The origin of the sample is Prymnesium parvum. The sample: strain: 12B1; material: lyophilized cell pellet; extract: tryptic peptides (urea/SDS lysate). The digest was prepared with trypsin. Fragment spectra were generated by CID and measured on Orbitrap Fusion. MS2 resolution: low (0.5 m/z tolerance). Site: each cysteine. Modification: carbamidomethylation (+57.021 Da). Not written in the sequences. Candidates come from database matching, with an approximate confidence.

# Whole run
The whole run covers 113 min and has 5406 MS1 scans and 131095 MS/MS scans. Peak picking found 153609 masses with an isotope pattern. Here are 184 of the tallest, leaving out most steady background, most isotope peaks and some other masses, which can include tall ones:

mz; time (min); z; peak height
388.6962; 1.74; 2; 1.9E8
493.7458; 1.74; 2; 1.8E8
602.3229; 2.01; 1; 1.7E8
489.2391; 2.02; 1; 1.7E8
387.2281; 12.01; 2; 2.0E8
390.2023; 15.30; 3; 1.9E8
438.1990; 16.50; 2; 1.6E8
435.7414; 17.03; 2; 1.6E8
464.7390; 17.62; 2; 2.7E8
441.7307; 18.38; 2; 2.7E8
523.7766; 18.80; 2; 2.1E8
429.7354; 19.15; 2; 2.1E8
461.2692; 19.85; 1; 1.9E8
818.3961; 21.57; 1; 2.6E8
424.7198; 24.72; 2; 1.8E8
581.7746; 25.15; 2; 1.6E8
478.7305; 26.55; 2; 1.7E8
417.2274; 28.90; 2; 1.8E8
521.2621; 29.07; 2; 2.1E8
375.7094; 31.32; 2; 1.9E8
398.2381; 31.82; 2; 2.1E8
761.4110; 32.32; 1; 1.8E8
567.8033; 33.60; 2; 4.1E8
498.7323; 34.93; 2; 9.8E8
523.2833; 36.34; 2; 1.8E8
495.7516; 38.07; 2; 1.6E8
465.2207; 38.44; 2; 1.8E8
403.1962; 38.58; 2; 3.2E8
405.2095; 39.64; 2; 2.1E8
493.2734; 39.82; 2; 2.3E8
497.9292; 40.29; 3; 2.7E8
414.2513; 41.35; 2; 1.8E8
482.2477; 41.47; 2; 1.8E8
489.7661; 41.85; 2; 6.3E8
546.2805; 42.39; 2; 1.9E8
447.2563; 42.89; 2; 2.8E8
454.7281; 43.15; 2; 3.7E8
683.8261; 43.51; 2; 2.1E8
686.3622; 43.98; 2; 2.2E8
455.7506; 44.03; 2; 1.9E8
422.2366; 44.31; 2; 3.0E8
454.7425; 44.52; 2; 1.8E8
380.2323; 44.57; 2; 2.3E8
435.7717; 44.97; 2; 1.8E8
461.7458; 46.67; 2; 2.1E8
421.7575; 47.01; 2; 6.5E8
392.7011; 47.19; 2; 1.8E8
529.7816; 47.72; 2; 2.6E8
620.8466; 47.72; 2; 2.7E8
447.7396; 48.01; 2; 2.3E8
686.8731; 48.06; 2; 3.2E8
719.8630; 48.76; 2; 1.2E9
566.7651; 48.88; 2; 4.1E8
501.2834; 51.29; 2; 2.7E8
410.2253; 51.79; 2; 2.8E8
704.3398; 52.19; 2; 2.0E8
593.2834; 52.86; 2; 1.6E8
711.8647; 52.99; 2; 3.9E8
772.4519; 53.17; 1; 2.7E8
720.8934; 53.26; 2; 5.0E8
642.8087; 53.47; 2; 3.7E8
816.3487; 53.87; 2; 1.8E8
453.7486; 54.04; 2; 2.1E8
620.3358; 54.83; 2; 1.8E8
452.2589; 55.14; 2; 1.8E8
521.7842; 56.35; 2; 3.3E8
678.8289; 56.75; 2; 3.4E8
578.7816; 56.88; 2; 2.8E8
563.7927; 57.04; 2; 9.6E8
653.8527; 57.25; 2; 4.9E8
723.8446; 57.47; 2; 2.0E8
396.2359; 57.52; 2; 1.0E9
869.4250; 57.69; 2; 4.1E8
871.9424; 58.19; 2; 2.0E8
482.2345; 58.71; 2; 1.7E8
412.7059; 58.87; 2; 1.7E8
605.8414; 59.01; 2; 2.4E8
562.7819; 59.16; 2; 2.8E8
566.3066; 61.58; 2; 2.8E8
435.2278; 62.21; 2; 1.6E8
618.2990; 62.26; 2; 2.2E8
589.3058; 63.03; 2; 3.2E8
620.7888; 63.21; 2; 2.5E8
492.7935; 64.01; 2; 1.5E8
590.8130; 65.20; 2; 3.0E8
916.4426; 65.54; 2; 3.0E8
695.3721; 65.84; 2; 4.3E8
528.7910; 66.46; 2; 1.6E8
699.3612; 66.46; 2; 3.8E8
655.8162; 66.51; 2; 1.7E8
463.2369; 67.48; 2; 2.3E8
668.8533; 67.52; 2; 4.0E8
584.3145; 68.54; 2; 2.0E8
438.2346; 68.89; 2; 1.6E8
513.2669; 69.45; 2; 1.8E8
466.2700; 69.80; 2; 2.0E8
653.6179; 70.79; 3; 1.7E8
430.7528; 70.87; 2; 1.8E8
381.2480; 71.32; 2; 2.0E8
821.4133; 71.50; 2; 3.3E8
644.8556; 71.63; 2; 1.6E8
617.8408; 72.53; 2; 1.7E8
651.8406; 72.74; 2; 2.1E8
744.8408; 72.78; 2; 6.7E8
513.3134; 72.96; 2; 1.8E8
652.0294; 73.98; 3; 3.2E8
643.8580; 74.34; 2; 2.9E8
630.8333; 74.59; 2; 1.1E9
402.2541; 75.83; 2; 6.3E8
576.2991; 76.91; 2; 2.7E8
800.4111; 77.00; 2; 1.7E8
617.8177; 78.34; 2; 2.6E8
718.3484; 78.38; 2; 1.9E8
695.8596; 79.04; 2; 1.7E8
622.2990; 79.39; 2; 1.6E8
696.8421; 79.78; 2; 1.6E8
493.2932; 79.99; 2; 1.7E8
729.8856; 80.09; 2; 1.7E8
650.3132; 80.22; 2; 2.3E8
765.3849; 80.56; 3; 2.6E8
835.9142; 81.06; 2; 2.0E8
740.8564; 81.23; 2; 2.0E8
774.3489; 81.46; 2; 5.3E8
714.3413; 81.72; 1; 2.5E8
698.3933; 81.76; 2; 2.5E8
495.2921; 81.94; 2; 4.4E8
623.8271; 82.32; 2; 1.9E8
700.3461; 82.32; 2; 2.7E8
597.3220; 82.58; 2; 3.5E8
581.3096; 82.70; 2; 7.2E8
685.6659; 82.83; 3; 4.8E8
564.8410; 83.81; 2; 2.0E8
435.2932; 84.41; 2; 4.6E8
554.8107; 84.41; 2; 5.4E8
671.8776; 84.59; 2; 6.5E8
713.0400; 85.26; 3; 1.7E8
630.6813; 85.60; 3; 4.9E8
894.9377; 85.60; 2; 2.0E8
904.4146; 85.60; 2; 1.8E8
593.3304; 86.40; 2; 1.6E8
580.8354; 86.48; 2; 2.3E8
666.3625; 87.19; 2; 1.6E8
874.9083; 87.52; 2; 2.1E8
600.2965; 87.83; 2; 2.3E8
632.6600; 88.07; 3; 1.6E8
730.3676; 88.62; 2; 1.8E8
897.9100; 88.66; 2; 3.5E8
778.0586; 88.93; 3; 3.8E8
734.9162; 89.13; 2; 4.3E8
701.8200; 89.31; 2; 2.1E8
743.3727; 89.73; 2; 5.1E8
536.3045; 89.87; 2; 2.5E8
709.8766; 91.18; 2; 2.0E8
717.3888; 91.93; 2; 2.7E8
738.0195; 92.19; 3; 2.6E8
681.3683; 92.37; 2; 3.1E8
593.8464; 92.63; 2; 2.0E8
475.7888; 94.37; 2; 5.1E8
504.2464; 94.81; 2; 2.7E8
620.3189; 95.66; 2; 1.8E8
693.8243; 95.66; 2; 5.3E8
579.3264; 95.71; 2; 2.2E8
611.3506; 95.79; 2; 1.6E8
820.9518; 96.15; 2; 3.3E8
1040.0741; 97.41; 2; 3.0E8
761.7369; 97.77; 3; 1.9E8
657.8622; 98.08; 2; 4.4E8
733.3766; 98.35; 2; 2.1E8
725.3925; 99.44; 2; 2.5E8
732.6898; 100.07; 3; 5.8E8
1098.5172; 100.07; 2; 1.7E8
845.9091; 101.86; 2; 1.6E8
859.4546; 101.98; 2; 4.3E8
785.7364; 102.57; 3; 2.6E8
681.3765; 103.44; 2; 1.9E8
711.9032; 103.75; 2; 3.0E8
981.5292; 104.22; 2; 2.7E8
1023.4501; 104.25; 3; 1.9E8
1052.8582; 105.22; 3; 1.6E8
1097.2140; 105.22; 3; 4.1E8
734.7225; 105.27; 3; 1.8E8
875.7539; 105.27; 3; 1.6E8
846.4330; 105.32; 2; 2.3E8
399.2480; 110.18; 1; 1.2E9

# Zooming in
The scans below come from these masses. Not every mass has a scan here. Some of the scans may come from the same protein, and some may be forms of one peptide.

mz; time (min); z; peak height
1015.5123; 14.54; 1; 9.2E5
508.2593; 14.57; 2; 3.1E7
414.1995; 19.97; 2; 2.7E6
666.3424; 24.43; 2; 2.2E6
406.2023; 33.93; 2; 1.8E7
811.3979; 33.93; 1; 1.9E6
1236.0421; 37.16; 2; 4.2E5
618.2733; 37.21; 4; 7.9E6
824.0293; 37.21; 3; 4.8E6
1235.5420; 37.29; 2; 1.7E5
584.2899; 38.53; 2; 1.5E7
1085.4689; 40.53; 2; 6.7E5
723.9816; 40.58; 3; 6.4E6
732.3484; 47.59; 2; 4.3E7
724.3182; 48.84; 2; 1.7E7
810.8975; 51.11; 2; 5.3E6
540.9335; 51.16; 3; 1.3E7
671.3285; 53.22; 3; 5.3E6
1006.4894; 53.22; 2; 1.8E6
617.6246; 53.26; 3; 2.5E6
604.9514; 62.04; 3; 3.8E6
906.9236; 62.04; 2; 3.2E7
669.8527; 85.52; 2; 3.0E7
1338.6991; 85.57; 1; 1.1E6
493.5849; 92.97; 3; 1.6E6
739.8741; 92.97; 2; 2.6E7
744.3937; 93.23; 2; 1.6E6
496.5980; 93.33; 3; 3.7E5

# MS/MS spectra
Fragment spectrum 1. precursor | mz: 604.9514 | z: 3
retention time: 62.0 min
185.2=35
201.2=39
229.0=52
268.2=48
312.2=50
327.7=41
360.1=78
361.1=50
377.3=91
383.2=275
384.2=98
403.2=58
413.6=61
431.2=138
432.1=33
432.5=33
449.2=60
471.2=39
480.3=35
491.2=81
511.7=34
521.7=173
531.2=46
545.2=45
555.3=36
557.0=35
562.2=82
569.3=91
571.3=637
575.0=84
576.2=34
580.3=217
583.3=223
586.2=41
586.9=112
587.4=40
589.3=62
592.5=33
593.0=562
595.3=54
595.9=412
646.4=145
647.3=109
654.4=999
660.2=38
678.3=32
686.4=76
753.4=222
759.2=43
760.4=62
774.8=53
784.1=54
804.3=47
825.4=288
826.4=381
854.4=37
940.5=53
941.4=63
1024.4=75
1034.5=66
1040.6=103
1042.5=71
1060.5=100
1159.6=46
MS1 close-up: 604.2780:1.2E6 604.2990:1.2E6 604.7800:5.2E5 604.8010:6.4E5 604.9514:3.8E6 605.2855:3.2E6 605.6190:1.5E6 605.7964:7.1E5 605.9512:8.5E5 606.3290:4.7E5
Fragment matches: [(377.3, "y3"), (491.2, "y4"), (654.4, "y5"), (327.7, "y5++"), (753.4, "y6"), (229.0, "b2"), (686.4, "b6"), (480.3, "b9++"), (1060.5, "b10"), (1159.6, "b11"), (580.3, "b11++"), (312.2, "b3-H2O"), (1042.5, "b10-H2O"), (521.7, "b10-H2O++"), (571.3, "b11-H2O++"), (760.4, "b14-H2O++"), (201.2, "a2")]
Likeliest peptide: VETLNEADSTVYNTEK, 99%

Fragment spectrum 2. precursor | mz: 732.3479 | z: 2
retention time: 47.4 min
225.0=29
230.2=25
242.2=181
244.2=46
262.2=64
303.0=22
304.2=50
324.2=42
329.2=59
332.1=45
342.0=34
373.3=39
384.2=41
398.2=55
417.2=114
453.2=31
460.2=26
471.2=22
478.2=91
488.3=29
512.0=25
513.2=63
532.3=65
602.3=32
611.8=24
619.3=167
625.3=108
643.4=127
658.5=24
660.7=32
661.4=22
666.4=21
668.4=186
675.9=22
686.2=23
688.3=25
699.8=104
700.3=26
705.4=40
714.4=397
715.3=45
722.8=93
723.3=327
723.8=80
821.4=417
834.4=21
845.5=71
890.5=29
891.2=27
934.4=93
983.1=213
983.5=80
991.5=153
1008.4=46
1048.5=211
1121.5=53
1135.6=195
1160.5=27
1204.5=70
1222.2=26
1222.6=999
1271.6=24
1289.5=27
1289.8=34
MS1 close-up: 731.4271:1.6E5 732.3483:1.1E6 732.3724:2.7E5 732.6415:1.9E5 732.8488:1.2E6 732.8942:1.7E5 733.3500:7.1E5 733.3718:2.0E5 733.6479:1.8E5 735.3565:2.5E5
Fragment matches: [(304.2, "y2"), (417.2, "y3"), (532.3, "y4"), (619.3, "y5"), (821.4, "y7"), (934.4, "y8"), (991.5, "y9"), (1048.5, "y10"), (1135.6, "y11"), (1222.6, "y12"), (611.8, "y12++"), (675.9, "y13++"), (242.2, "b2"), (329.2, "b3"), (643.4, "b7"), (845.5, "b9"), (1160.5, "b12"), (602.3, "y5-NH3"), (398.2, "b4-H2O"), (513.2, "b6-NH3"), (625.3, "b7-H2O"), (1271.6, "b13-H2O"), (723.3, "precursor-H2O++")]
Likeliest peptide: IQSSGGLSDSDIER, 99%

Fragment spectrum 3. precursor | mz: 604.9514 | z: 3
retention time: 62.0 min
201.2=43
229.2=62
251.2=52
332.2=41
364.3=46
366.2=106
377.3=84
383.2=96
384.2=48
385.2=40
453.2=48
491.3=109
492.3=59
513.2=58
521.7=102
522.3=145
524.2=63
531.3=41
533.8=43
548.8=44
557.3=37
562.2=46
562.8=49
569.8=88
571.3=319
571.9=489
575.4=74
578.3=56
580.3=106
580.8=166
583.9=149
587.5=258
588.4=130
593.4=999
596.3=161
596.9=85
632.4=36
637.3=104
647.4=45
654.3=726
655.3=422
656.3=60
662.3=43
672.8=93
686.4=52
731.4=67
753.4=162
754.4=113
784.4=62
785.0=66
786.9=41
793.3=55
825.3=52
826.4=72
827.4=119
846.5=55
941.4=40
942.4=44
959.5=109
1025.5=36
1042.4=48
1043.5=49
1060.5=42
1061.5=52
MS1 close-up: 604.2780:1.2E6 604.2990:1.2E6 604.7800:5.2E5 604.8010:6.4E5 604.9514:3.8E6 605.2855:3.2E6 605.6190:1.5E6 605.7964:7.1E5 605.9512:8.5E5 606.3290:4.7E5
The same precursor as scan 1 and at about the same time. Recurring here: scan 1's b2, b6, b10, b11++, y4, y5 and y6.
Fragment matches: [(491.3, "y4"), (654.3, "y5"), (753.4, "y6"), (229.2, "b2"), (557.3, "b5"), (686.4, "b6"), (959.5, "b9"), (1060.5, "b10"), (580.8, "b11++"), (637.3, "y5-NH3"), (942.4, "b9-NH3"), (1043.5, "b10-NH3"), (521.7, "b10-H2O++"), (571.3, "b11-H2O++"), (201.2, "a2"), (377.3, "y3 or y6++")]
Likeliest peptide: VETLNEADSTVYNTEK, 99%

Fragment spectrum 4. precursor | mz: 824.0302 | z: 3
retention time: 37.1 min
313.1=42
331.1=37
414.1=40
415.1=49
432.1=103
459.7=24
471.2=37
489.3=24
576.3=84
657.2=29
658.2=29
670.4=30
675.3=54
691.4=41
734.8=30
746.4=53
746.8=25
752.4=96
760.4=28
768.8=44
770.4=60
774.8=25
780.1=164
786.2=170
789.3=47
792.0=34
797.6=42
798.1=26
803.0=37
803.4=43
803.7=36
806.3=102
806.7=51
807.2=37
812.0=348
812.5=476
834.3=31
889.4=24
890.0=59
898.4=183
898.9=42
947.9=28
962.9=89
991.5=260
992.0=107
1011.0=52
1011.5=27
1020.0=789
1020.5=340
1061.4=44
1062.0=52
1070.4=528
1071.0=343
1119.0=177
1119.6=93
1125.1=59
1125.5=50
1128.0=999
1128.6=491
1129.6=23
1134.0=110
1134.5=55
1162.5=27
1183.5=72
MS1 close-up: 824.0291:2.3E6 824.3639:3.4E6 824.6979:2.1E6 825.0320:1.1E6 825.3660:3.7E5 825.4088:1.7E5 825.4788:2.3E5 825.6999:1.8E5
Fragment matches: [(576.3, "y5"), (691.4, "y6"), (670.4, "y11++"), (734.8, "y12++"), (770.4, "y13++"), (898.4, "y15++"), (962.9, "y16++"), (991.5, "y17++"), (1020.0, "y18++"), (1070.4, "y19++"), (1128.0, "y20++"), (752.4, "y20+++"), (331.1, "b3"), (432.1, "b4"), (489.3, "b5"), (675.3, "b7"), (803.4, "b8"), (947.9, "b17++"), (1134.0, "b20++"), (1162.5, "b21++"), (1119.0, "y20-H2O++"), (313.1, "b3-H2O"), (414.1, "b4-H2O"), (415.1, "b4-NH3"), (471.2, "b5-H2O"), (657.2, "b7-H2O"), (786.2, "y21+++ or b8-NH3")]
Likeliest peptide: NTDTGGEQQAEYEEVKDEKDGK, 99%

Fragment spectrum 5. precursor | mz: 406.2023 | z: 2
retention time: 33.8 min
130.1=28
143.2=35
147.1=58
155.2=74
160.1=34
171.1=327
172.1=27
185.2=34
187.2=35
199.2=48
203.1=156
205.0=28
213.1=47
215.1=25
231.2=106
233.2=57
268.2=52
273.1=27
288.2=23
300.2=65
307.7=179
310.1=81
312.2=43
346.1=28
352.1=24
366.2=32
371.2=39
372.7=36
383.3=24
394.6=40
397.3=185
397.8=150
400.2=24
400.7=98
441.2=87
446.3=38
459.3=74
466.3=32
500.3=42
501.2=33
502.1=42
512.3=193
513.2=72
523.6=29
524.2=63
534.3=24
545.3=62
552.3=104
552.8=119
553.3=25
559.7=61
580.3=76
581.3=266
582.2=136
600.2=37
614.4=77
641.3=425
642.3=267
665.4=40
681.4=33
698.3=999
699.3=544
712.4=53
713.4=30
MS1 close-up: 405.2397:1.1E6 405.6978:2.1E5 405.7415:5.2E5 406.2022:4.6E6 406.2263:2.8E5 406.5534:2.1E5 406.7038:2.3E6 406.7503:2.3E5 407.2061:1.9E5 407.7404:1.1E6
Fragment matches: [(147.1, "y1"), (310.1, "y2"), (441.2, "y3"), (512.3, "y4"), (641.3, "y5"), (698.3, "y6"), (171.1, "b2"), (300.2, "b3"), (371.2, "b4"), (502.1, "b5"), (665.4, "b6"), (130.1, "y1-NH3"), (143.2, "a2"), (397.3, "precursor-H2O++"), (513.2, "y4 iso1"), (699.3, "y6 iso1")]
Likeliest peptide: IGEAMYK, 99%

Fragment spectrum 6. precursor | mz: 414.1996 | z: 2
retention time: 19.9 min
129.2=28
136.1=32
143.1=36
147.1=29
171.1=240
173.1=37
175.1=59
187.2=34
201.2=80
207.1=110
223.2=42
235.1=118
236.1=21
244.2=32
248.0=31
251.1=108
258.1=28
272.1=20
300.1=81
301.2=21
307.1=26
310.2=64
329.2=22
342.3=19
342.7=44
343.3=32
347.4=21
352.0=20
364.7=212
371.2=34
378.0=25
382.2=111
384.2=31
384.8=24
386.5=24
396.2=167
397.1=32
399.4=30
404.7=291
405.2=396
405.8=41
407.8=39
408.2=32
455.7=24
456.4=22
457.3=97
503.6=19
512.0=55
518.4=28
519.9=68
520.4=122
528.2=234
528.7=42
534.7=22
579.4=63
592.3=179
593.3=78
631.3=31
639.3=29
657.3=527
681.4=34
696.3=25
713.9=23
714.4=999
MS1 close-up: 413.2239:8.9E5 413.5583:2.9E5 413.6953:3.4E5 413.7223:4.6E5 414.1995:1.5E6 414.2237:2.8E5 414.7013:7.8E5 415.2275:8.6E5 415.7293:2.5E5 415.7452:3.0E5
Compared with scan 5, this peptide measures about 15.99 Da heavier. Recurring here: scan 5's b2, b3, b4, y1 and y2. Shifted by that mass: scan 5's b5 to 518.4, b6 to 681.4, y3 to 457.3, y4 to 528.2, y5 to 657.3.
Fragment matches: [(147.1, "y1"), (310.2, "y2"), (457.3, "y3"), (528.2, "y4"), (657.3, "y5"), (714.4, "y6"), (171.1, "b2"), (300.1, "b3"), (371.2, "b4"), (518.4, "b5"), (681.4, "b6"), (639.3, "y5-H2O"), (696.3, "y6-H2O"), (143.1, "a2"), (272.1, "a3"), (405.2, "precursor-H2O++"), (136.1, "imm(Y)")]
Likeliest peptide: IGEAM(+15.99)YK, 99%

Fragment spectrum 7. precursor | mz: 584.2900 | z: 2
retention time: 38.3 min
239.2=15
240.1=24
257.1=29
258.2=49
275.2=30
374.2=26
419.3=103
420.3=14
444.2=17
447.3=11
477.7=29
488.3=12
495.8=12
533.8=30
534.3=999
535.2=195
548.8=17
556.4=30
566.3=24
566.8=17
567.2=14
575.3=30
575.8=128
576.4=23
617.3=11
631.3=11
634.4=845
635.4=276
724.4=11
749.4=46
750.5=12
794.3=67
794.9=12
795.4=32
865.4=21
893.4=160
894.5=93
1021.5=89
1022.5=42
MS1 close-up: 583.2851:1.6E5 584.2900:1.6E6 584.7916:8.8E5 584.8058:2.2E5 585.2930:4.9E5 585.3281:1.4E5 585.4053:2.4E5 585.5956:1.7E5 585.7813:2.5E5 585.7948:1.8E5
Fragment matches: [(275.2, "y2"), (374.2, "y3"), (634.4, "y5"), (749.4, "y6"), (419.3, "b3"), (534.3, "b4"), (631.3, "b5"), (794.3, "b6"), (893.4, "b7"), (1021.5, "b8"), (257.1, "y2-H2O"), (258.2, "y2-NH3"), (865.4, "a7"), (575.3, "precursor-H2O++"), (420.3, "b3 iso1"), (535.2, "b4 iso1"), (635.4, "y5 iso1"), (750.5, "y6 iso1"), (894.5, "b7 iso1"), (1022.5, "b8 iso1")]
Likeliest peptide: RFDDPYVQK, 99%

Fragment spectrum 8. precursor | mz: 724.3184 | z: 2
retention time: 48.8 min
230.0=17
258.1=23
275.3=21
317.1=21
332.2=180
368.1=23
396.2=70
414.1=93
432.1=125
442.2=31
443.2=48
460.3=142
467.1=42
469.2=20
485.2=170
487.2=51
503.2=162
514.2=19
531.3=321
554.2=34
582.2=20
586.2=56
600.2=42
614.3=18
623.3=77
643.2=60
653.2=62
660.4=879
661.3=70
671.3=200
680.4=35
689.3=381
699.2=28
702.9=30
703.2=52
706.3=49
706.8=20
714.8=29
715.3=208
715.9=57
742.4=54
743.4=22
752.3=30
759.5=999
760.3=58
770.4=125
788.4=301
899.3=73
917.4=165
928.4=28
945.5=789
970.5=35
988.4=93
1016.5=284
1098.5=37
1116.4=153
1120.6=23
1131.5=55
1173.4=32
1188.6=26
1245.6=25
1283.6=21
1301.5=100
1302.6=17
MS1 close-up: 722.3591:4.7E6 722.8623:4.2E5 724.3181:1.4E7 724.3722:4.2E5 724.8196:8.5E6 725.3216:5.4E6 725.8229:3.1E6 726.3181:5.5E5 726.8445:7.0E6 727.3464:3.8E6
Fragment matches: [(275.3, "y2"), (332.2, "y3"), (460.3, "y4"), (531.3, "y5"), (660.4, "y6"), (759.5, "y7"), (945.5, "y8"), (1016.5, "y9"), (1131.5, "y10"), (1188.6, "y11"), (1245.6, "y12"), (623.3, "y12++"), (317.1, "b4"), (432.1, "b5"), (503.2, "b6"), (689.3, "b7"), (788.4, "b8"), (917.4, "b9"), (988.4, "b10"), (1116.4, "b11"), (1173.4, "b12"), (1301.5, "b13"), (258.1, "y2-NH3"), (442.2, "y4-H2O"), (443.2, "y4-NH3"), (643.2, "y6-NH3"), (742.4, "y7-NH3"), (928.4, "y8-NH3"), (414.1, "b5-H2O"), (485.2, "b6-H2O"), (671.3, "b7-H2O"), (770.4, "b8-H2O"), (899.3, "b9-H2O"), (970.5, "b10-H2O"), (1098.5, "b11-H2O"), (1283.6, "b13-H2O"), (715.3, "precursor-H2O++"), (743.4, "y7-NH3 iso1"), (1302.6, "b13 iso1")]
Likeliest peptide: SDGGDAWVEAQGQK, 99%

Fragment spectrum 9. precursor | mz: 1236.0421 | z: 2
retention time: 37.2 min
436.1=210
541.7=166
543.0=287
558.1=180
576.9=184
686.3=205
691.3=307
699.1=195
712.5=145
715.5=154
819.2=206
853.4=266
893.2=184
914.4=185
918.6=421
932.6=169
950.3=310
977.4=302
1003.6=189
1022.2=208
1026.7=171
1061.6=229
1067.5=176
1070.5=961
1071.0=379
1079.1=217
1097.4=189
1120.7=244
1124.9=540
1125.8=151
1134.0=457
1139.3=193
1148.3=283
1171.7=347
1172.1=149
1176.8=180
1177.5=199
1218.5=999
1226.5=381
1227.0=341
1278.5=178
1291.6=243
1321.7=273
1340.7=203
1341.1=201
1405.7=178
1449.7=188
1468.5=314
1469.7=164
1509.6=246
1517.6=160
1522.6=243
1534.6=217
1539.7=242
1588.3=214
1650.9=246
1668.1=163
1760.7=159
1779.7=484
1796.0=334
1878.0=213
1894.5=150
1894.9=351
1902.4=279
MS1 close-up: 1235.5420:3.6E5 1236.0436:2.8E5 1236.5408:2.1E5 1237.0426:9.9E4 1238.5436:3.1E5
Fragment matches: [(691.3, "y6"), (819.2, "y7"), (918.6, "y8"), (1176.8, "y10"), (1468.5, "y12"), (1539.7, "y13"), (1796.0, "y15"), (1070.5, "y19++"), (1779.7, "b16"), (1894.9, "b17"), (1134.0, "b20++"), (1321.7, "y11-H2O"), (1522.6, "y13-NH3"), (1650.9, "y14-NH3"), (914.4, "b9-NH3"), (1534.6, "b14-H2O"), (1226.5, "precursor-H2O++")]
Likeliest peptide: NTDTGGEQQAEYEEVKDEKDGK isolated at M+1, 99%

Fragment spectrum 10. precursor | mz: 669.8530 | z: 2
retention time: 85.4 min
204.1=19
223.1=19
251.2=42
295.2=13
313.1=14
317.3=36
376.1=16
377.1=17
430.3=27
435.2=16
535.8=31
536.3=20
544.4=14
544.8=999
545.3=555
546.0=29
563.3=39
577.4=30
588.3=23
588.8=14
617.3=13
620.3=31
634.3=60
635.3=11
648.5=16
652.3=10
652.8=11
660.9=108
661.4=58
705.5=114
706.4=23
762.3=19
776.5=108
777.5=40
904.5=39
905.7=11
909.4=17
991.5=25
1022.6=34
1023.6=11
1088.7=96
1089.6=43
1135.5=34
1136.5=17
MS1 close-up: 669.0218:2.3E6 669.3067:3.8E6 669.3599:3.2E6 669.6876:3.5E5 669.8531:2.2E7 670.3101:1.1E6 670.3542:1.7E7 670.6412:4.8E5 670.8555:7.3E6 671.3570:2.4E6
Fragment matches: [(204.1, "y2"), (317.3, "y3"), (430.3, "y4"), (577.4, "y5"), (705.5, "y7"), (776.5, "y8"), (904.5, "y9"), (991.5, "y10"), (1088.7, "y11"), (544.8, "y11++"), (588.3, "y12++"), (251.2, "b2"), (435.2, "b4"), (563.3, "b5"), (634.3, "b6"), (909.4, "b9"), (1022.6, "b10"), (1135.5, "b11"), (535.8, "y11-H2O++"), (660.9, "precursor-H2O++"), (635.3, "b6 iso1"), (706.4, "y7 iso1"), (777.5, "y8 iso1"), (905.7, "y9 iso1"), (1023.6, "b10 iso1"), (1089.6, "y11 iso1"), (1136.5, "b11 iso1")]
Likeliest peptide: YSPSQAGAFILGK, 99%

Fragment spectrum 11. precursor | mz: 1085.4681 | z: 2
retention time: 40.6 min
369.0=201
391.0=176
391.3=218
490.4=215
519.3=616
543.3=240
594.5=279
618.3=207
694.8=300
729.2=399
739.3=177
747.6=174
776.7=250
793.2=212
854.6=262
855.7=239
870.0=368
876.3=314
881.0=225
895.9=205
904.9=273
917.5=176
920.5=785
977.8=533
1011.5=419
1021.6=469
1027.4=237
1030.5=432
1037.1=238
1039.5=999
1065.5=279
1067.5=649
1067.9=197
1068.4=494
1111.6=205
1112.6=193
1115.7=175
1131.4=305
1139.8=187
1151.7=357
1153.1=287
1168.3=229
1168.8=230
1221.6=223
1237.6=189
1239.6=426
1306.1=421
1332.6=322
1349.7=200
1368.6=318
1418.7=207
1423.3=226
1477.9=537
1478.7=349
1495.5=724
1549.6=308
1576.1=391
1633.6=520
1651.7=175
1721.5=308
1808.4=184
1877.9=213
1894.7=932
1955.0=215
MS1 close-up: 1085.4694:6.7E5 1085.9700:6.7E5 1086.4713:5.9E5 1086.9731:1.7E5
Relative to scan 4, the neutral mass is about 300.15 Da lighter. Moved by the same mass, divided by the ion's charge: scan 4's y6 to 391.3 (y3 here), y18++ to 870.0 (y15++ here), y19++ to 920.5 (y16++ here), y20++ to 977.8 (y17++ here).
Fragment matches: [(391.3, "y3"), (519.3, "y4"), (618.3, "y5"), (876.3, "y7"), (1039.5, "y8"), (1168.3, "y9"), (1239.6, "y10"), (1495.5, "y12"), (870.0, "y15++"), (920.5, "y16++"), (977.8, "y17++"), (1131.4, "b11"), (1651.7, "b15"), (1894.7, "b17"), (1349.7, "y11-H2O"), (739.3, "y12-H2O++"), (1633.6, "b15-H2O")]
Likeliest peptide: NTDTGGEQQAEYEEVKDEK, 99%

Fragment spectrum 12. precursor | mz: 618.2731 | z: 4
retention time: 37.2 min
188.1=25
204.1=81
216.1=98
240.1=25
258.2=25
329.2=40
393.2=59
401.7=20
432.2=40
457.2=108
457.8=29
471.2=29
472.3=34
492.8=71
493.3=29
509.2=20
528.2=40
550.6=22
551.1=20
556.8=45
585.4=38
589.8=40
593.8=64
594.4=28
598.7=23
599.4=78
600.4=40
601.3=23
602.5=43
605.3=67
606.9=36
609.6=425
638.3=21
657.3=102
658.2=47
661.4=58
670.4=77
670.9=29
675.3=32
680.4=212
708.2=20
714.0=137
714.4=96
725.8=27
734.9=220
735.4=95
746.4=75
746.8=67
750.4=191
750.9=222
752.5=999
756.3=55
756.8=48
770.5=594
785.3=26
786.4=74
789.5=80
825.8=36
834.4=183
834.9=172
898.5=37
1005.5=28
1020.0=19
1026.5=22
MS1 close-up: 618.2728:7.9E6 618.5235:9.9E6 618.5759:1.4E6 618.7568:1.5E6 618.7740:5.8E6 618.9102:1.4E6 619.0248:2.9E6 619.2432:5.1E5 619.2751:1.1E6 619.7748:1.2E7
Same neutral mass as scan 4, in a different charge state and at about the same time. The peaks in common include that scan's b4, b7, y11++, y12++, y13++, y15++ and y20+++.
Fragment matches: [(204.1, "y2"), (670.4, "y11++"), (734.9, "y12++"), (770.5, "y13++"), (834.4, "y14++"), (898.5, "y15++"), (680.4, "y18+++"), (714.0, "y19+++"), (752.5, "y20+++"), (216.1, "b2"), (432.2, "b4"), (675.3, "b7"), (471.2, "b5-H2O"), (528.2, "b6-H2O"), (657.3, "b7-H2O"), (785.3, "b8-H2O"), (188.1, "a2")]
Likeliest peptide: NTDTGGEQQAEYEEVKDEKDGK, 99%

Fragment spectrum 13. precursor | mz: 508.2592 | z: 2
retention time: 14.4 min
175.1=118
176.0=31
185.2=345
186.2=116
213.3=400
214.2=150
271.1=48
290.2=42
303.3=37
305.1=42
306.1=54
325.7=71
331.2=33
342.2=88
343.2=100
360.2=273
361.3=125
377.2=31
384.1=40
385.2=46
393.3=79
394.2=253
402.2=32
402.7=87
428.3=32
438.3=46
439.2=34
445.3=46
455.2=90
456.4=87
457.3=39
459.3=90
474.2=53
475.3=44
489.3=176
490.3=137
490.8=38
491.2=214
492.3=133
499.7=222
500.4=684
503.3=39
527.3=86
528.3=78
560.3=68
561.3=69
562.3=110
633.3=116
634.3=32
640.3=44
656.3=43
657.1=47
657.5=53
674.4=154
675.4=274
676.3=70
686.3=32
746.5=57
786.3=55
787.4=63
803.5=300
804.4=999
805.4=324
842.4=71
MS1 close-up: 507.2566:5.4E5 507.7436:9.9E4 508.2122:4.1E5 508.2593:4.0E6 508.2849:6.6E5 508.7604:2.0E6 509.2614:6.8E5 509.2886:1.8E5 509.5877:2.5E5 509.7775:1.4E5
Fragment matches: [(175.1, "y1"), (303.3, "y2"), (360.2, "y3"), (489.3, "y4"), (560.3, "y5"), (674.4, "y6"), (803.5, "y7"), (402.2, "y7++"), (213.3, "b2"), (527.3, "b5"), (343.2, "y3-NH3"), (786.3, "y7-NH3"), (438.3, "b4-H2O"), (185.2, "a2"), (428.3, "a4"), (342.2, "b3 or y3-H2O")]
Likeliest peptide: VIENAEGQR, 99%

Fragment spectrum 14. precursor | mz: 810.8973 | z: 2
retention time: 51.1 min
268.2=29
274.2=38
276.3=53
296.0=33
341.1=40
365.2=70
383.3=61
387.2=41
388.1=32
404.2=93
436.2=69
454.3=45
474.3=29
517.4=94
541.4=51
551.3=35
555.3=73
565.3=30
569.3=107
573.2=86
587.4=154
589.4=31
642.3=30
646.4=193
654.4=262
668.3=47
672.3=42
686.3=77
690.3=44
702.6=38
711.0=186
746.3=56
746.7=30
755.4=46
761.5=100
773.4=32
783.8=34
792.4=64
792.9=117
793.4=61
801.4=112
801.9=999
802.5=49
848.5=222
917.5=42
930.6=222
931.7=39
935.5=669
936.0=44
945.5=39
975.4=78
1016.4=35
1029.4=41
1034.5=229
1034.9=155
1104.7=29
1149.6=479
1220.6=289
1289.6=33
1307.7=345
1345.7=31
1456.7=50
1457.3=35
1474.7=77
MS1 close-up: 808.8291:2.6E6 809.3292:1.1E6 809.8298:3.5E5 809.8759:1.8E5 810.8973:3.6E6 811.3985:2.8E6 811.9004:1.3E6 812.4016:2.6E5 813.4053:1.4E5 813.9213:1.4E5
Fragment matches: [(276.3, "y2"), (404.2, "y3"), (517.4, "y4"), (646.4, "y5"), (761.5, "y6"), (848.5, "y7"), (935.5, "y8"), (1034.5, "y9"), (1149.6, "y10"), (1220.6, "y11"), (1307.7, "y12"), (654.4, "y12++"), (711.0, "y13++"), (587.4, "b6"), (686.3, "b7"), (773.4, "b8"), (975.4, "b10"), (1345.7, "b13"), (387.2, "y3-NH3"), (917.5, "y8-H2O"), (1289.6, "y12-H2O"), (383.3, "b4-H2O"), (454.3, "b5-H2O"), (569.3, "b6-H2O"), (668.3, "b7-H2O"), (755.4, "b8-H2O"), (1456.7, "b14-H2O"), (801.9, "precursor-H2O++")]
Likeliest peptide: EAISADVSSDELKEK, 99%

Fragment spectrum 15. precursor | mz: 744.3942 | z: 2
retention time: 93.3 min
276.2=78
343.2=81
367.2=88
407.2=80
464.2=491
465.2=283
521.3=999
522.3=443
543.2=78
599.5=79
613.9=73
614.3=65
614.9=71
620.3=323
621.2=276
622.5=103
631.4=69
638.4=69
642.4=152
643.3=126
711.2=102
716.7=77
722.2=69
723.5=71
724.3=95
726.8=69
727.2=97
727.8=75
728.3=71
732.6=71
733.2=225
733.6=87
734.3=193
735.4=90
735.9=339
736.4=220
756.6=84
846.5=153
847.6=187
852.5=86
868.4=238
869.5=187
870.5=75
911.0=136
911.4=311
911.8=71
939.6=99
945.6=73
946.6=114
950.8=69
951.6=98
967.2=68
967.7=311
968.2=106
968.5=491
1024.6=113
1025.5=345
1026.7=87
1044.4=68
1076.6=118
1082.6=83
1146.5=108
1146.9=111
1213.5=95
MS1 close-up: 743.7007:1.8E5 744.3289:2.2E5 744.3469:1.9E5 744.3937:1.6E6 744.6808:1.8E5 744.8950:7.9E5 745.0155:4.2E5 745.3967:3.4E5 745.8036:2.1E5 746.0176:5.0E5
Fragment matches: [(276.2, "y2"), (407.2, "y3"), (464.2, "y4"), (521.3, "y5"), (620.3, "y6"), (367.2, "y7++"), (846.5, "y8"), (945.6, "y9"), (343.2, "b3"), (543.2, "b5"), (642.4, "b6"), (868.4, "b8"), (967.7, "b9"), (1024.6, "b10"), (613.9, "y12-H2O++"), (614.3, "a6"), (522.3, "y5 iso1")]
Likeliest peptide: NEVAEVILVGGMTR, 99%

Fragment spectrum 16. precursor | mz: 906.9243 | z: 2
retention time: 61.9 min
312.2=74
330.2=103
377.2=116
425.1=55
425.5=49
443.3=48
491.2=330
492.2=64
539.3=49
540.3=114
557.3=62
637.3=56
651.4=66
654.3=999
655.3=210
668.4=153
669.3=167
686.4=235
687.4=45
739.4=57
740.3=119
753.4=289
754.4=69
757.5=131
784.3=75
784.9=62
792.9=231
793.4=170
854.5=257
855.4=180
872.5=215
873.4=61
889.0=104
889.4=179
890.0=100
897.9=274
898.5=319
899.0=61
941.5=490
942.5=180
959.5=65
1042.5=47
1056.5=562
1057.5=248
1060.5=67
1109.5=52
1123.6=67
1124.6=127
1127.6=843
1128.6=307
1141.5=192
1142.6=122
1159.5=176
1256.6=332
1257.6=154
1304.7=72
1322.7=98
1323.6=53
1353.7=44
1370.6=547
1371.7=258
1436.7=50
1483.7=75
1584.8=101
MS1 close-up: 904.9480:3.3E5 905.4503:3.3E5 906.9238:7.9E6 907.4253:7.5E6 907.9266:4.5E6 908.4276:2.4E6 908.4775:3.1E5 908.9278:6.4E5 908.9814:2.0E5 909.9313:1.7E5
Same neutral mass as scan 1, in a different charge state and at about the same time. Recurring here: that scan's b6, b10, b11, y3, y4, y5 and y6.
Fragment matches: [(377.2, "y3"), (491.2, "y4"), (654.3, "y5"), (753.4, "y6"), (854.5, "y7"), (941.5, "y8"), (1056.5, "y9"), (1127.6, "y10"), (1256.6, "y11"), (1370.6, "y12"), (1483.7, "y13"), (1584.8, "y14"), (792.9, "y14++"), (330.2, "b3"), (443.3, "b4"), (557.3, "b5"), (686.4, "b6"), (757.5, "b7"), (872.5, "b8"), (959.5, "b9"), (1060.5, "b10"), (1159.5, "b11"), (1322.7, "b12"), (1436.7, "b13"), (637.3, "y5-NH3"), (1109.5, "y10-H2O"), (1353.7, "y12-NH3"), (312.2, "b3-H2O"), (425.1, "b4-H2O"), (539.3, "b5-H2O"), (540.3, "b5-NH3"), (668.4, "b6-H2O"), (669.3, "b6-NH3"), (739.4, "b7-H2O"), (740.3, "b7-NH3"), (1042.5, "b10-H2O"), (1141.5, "b11-H2O"), (1304.7, "b12-H2O"), (897.9, "precursor-H2O++"), (492.2, "y4 iso1"), (655.3, "y5 iso1"), (687.4, "b6 iso1"), (754.4, "y6 iso1"), (873.4, "b8 iso1"), (1057.5, "y9 iso1"), (1128.6, "y10 iso1"), (1257.6, "y11 iso1"), (1323.6, "b12 iso1"), (1371.7, "y12 iso1")]
Likeliest peptide: VETLNEADSTVYNTEK, 99%

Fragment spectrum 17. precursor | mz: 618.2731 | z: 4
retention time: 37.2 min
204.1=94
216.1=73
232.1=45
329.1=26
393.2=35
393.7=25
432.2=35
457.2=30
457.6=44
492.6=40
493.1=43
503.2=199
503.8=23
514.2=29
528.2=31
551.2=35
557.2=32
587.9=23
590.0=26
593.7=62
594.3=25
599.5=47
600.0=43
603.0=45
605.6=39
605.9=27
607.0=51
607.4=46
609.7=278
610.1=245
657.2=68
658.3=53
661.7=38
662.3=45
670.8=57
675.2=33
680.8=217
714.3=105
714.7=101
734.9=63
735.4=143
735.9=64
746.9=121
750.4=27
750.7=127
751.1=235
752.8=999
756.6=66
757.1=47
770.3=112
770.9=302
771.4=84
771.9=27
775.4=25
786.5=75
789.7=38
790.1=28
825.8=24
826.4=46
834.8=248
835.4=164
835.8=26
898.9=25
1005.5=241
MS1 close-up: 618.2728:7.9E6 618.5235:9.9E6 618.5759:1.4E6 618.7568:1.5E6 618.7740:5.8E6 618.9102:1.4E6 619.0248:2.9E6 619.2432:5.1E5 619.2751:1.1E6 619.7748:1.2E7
Same precursor as scan 12 and at about the same time. The peaks in common include that scan's b2, b4, b7, y2, y12++, y13++, y14++ and y19+++.
Fragment matches: [(204.1, "y2"), (734.9, "y12++"), (770.9, "y13++"), (834.8, "y14++"), (714.3, "y19+++"), (216.1, "b2"), (432.2, "b4"), (675.2, "b7"), (528.2, "b6-H2O"), (657.2, "b7-H2O")]
Likeliest peptide: NTDTGGEQQAEYEEVKDEKDGK, 99%

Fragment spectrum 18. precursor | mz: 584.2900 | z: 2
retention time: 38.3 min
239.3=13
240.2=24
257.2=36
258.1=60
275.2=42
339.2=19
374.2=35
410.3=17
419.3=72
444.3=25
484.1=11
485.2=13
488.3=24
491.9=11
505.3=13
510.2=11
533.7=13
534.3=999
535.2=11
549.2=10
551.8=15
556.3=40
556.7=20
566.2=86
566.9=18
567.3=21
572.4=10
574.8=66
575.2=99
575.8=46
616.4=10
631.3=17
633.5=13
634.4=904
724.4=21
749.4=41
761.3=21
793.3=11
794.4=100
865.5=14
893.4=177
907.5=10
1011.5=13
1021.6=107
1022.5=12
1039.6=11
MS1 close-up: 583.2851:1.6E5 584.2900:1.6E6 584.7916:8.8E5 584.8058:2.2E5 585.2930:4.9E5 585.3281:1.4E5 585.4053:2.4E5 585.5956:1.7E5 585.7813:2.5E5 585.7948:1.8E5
Same precursor as scan 7 and at about the same time. Recurring here: that scan's b4, b6, b7, b8, y2, y3, y5 and y6.
Fragment matches: [(275.2, "y2"), (374.2, "y3"), (634.4, "y5"), (749.4, "y6"), (419.3, "b3"), (534.3, "b4"), (794.4, "b6"), (893.4, "b7"), (1021.6, "b8"), (257.2, "y2-H2O"), (258.1, "y2-NH3"), (575.2, "precursor-H2O++"), (535.2, "b4 iso1"), (1022.5, "b8 iso1")]
Likeliest peptide: RFDDPYVQK, 99%

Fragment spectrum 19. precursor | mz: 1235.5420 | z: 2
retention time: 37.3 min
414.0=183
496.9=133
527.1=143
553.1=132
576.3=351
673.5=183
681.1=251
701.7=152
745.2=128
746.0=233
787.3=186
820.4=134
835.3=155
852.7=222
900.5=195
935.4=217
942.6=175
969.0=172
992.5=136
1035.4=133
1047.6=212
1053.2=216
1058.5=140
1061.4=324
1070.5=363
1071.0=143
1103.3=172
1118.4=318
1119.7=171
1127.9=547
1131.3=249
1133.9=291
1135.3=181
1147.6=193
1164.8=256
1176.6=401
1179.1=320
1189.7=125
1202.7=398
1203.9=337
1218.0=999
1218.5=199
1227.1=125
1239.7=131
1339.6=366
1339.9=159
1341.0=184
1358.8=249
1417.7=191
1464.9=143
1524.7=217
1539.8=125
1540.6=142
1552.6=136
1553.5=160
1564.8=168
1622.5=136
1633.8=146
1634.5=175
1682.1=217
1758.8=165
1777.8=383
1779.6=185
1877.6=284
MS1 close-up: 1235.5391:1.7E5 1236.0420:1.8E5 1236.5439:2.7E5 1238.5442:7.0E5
Same neutral mass as scan 4, at another charge and at about the same time. Recurring here: scan 4's y5, y19++ and y20++.
Fragment matches: [(576.3, "y5"), (1047.6, "y9"), (1176.6, "y10"), (1339.6, "y11"), (1539.8, "y13"), (1070.5, "y19++"), (1127.9, "y20++"), (1131.3, "b11"), (1552.6, "b14"), (1779.6, "b16"), (900.5, "y8-H2O"), (1061.4, "y19-H2O++"), (414.0, "b4-H2O"), (1633.8, "b15-H2O"), (1634.5, "b15-NH3"), (1553.5, "b14 iso1")]
Likeliest peptide: NTDTGGEQQAEYEEVKDEKDGK, 90%

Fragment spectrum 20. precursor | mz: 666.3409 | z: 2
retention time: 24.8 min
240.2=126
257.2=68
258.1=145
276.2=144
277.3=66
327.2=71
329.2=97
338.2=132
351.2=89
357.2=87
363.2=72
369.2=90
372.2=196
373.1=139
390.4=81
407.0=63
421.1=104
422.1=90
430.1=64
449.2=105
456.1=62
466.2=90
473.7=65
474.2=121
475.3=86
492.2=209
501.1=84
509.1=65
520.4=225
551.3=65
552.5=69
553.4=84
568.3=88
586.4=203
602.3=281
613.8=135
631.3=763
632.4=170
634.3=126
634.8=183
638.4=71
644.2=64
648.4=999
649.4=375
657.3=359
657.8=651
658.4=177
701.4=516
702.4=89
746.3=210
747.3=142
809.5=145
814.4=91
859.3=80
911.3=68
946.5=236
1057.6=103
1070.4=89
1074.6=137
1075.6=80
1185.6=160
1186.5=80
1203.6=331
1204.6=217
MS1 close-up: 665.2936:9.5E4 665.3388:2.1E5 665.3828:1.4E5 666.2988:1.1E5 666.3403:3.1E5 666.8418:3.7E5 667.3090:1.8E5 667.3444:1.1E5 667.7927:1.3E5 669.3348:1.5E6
Fragment matches: [(631.3, "y5"), (746.3, "y6"), (430.1, "y7++"), (946.5, "y8"), (473.7, "y8++"), (1074.6, "y9"), (1203.6, "y10"), (602.3, "y10++"), (258.1, "b2"), (586.4, "b5"), (701.4, "b6"), (351.2, "b6++"), (814.4, "b7"), (1070.4, "b9"), (1185.6, "b10"), (372.2, "y3-H2O"), (1057.6, "y9-NH3"), (240.2, "b2-H2O"), (369.2, "b3-NH3"), (456.1, "b4-NH3"), (568.3, "b5-H2O"), (657.8, "precursor-H2O++"), (632.4, "y5 iso1"), (702.4, "b6 iso1"), (1075.6, "y9 iso1"), (1204.6, "y10 iso1")]
Likeliest peptide: KEQSIDLQQDK, 99%

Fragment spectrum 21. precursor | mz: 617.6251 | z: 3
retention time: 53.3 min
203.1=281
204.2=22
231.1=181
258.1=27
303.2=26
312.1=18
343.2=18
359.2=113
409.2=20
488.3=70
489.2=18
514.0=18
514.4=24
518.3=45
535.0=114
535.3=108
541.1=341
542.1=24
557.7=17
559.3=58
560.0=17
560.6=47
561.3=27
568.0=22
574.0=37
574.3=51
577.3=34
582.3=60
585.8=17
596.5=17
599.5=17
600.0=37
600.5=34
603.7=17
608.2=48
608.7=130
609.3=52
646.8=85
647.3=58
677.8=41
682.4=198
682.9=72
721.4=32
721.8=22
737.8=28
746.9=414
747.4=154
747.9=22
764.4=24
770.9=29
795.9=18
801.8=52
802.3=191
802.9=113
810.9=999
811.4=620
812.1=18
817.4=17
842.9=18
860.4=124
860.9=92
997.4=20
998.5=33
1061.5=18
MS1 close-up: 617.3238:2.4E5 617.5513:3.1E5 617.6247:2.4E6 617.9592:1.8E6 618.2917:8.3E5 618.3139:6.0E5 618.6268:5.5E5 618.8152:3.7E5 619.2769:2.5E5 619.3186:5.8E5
Fragment matches: [(303.2, "y2"), (582.3, "y10++"), (682.4, "y12++"), (746.9, "y13++"), (810.9, "y14++"), (541.1, "y14+++"), (860.4, "y15++"), (231.1, "b2"), (359.2, "b3"), (488.3, "b4"), (559.3, "b5"), (203.1, "a2"), (535.3, "y14-H2O+++ or y14-NH3+++"), (646.8, "y11++ or b12++"), (802.3, "y14-H2O++ or y14-NH3++"), (489.2, "b4 iso1")]
Likeliest peptide: MVQEAEQFAAADQERK, 99%

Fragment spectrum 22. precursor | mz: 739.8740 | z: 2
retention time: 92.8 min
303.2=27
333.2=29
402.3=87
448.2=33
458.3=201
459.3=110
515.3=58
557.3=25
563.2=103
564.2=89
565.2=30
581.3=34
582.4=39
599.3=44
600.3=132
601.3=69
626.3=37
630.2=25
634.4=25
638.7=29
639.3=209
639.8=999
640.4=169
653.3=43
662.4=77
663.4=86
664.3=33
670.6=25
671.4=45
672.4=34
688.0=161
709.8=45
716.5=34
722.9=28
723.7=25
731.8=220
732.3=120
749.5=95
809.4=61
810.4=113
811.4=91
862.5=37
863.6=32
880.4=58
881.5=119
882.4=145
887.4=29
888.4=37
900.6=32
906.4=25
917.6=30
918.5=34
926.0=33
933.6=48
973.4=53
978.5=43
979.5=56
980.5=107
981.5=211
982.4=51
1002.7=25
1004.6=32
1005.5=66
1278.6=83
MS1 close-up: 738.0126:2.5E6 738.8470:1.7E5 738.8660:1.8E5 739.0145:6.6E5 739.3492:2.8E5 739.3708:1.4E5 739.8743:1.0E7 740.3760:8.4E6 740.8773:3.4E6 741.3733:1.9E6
Fragment matches: [(333.2, "y3"), (448.2, "y4"), (563.2, "y5"), (662.4, "y6"), (809.4, "y7"), (880.4, "y8"), (979.5, "y9"), (639.3, "y12++"), (599.3, "b6"), (670.6, "b7"), (862.5, "y8-H2O"), (731.8, "precursor-NH3++")]
Likeliest peptide: TTPSIVAFVDDGTR, 90%

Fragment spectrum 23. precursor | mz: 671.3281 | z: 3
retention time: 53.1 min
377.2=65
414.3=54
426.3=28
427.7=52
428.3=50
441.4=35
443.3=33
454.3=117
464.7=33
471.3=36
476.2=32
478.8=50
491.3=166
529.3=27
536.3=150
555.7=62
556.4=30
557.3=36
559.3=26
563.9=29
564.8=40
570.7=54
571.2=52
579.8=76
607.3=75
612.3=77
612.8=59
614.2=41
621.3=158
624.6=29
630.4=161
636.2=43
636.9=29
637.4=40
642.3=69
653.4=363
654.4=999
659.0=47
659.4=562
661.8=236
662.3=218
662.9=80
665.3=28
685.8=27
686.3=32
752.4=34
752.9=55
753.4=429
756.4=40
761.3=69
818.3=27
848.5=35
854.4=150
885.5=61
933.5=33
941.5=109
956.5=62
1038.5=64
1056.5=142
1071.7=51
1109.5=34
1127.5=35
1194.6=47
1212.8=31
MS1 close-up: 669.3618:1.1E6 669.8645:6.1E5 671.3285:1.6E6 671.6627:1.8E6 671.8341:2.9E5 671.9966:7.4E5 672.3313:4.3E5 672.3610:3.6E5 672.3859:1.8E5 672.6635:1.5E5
Relative to scan 16, this peptide measures about 199.13 Da heavier. Recurring here: scan 16's y3, y4, y5, y6, y7, y8, y9 and y10. Moved by the same mass: scan 16's b3 to 529.3 (b5 here), b4 to 642.3 (b6 here), b5 to 756.4 (b7 here), b6 to 885.5 (b8 here), b7 to 956.5 (b9 here).
Fragment matches: [(377.2, "y3"), (491.3, "y4"), (654.4, "y5"), (753.4, "y6"), (854.4, "y7"), (941.5, "y8"), (1056.5, "y9"), (1127.5, "y10"), (685.8, "y12++"), (428.3, "b4"), (529.3, "b5"), (642.3, "b6"), (756.4, "b7"), (885.5, "b8"), (956.5, "b9"), (478.8, "b9++"), (1071.7, "b10"), (536.3, "b10++"), (579.8, "b11++"), (630.4, "b12++"), (933.5, "b17++"), (1038.5, "y9-H2O"), (1109.5, "y10-H2O"), (621.3, "b12-H2O++")]
Likeliest peptide: AKVETLNEADSTVYNTEK, 99%

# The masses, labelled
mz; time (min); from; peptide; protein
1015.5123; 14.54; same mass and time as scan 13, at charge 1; VIENAEGQR; Uncharacterized protein (A0AB34K312)
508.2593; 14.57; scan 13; VIENAEGQR; Uncharacterized protein (A0AB34K312)
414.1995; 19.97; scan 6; IGEAM(+15.99)YK; Uncharacterized protein (A0AB34K312)
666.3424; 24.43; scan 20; KEQSIDLQQDK; Uncharacterized protein (A0AB34K312)
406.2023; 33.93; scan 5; IGEAMYK; Uncharacterized protein (A0AB34K312)
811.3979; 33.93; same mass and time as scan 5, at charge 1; IGEAMYK; Uncharacterized protein (A0AB34K312)
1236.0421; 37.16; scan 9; NTDTGGEQQAEYEEVKDEKDGK isolated at M+1; Uncharacterized protein (A0AB34K312)
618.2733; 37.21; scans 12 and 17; NTDTGGEQQAEYEEVKDEKDGK; Uncharacterized protein (A0AB34K312)
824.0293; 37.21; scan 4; NTDTGGEQQAEYEEVKDEKDGK; Uncharacterized protein (A0AB34K312)
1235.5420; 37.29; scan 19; NTDTGGEQQAEYEEVKDEKDGK; Uncharacterized protein (A0AB34K312)
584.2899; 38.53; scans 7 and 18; RFDDPYVQK; Uncharacterized protein (A0AB34K312)
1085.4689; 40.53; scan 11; NTDTGGEQQAEYEEVKDEK; Uncharacterized protein (A0AB34K312)
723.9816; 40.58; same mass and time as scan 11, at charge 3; NTDTGGEQQAEYEEVKDEK; Uncharacterized protein (A0AB34K312)
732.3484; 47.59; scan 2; IQSSGGLSDSDIER; Uncharacterized protein (A0AB34K312)
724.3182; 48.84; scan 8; SDGGDAWVEAQGQK; Uncharacterized protein (A0AB34K312)
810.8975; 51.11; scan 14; EAISADVSSDELKEK; Uncharacterized protein (A0AB34K312)
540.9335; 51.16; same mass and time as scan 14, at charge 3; EAISADVSSDELKEK; Uncharacterized protein (A0AB34K312)
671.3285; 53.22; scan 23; AKVETLNEADSTVYNTEK; Uncharacterized protein (A0AB34K312)
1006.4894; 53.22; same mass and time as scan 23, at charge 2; AKVETLNEADSTVYNTEK; Uncharacterized protein (A0AB34K312)
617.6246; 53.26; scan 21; MVQEAEQFAAADQERK; Uncharacterized protein (A0AB34K312)
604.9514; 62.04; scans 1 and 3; VETLNEADSTVYNTEK; Uncharacterized protein (A0AB34K312)
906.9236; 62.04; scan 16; VETLNEADSTVYNTEK; Uncharacterized protein (A0AB34K312)
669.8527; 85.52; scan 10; YSPSQAGAFILGK; Uncharacterized protein (A0AB34K312)
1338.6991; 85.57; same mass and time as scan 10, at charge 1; YSPSQAGAFILGK; Uncharacterized protein (A0AB34K312)
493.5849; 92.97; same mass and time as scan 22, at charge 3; TTPSIVAFVDDGTR; Uncharacterized protein (A0AB34K312)
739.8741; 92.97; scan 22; TTPSIVAFVDDGTR; Uncharacterized protein (A0AB34K312)
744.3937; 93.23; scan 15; NEVAEVILVGGMTR; Uncharacterized protein (A0AB34K312)
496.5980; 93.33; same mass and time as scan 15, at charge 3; NEVAEVILVGGMTR; Uncharacterized protein (A0AB34K312)

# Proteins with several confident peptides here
- Scans 1, 2, 3, 4, 5, 6, 7, 8, 9, 10, 11, 12, 13, 14, 15, 16, 17, 18, 19, 20, 21, 22 and 23: 15 peptides of Uncharacterized protein (AB1Y20_008912, A0AB34K312). These scans cover residues 64-86, 114-122, 134-160, 279-289, 365-378, 534-581, 607-621 and 632-660 of its 664 residues.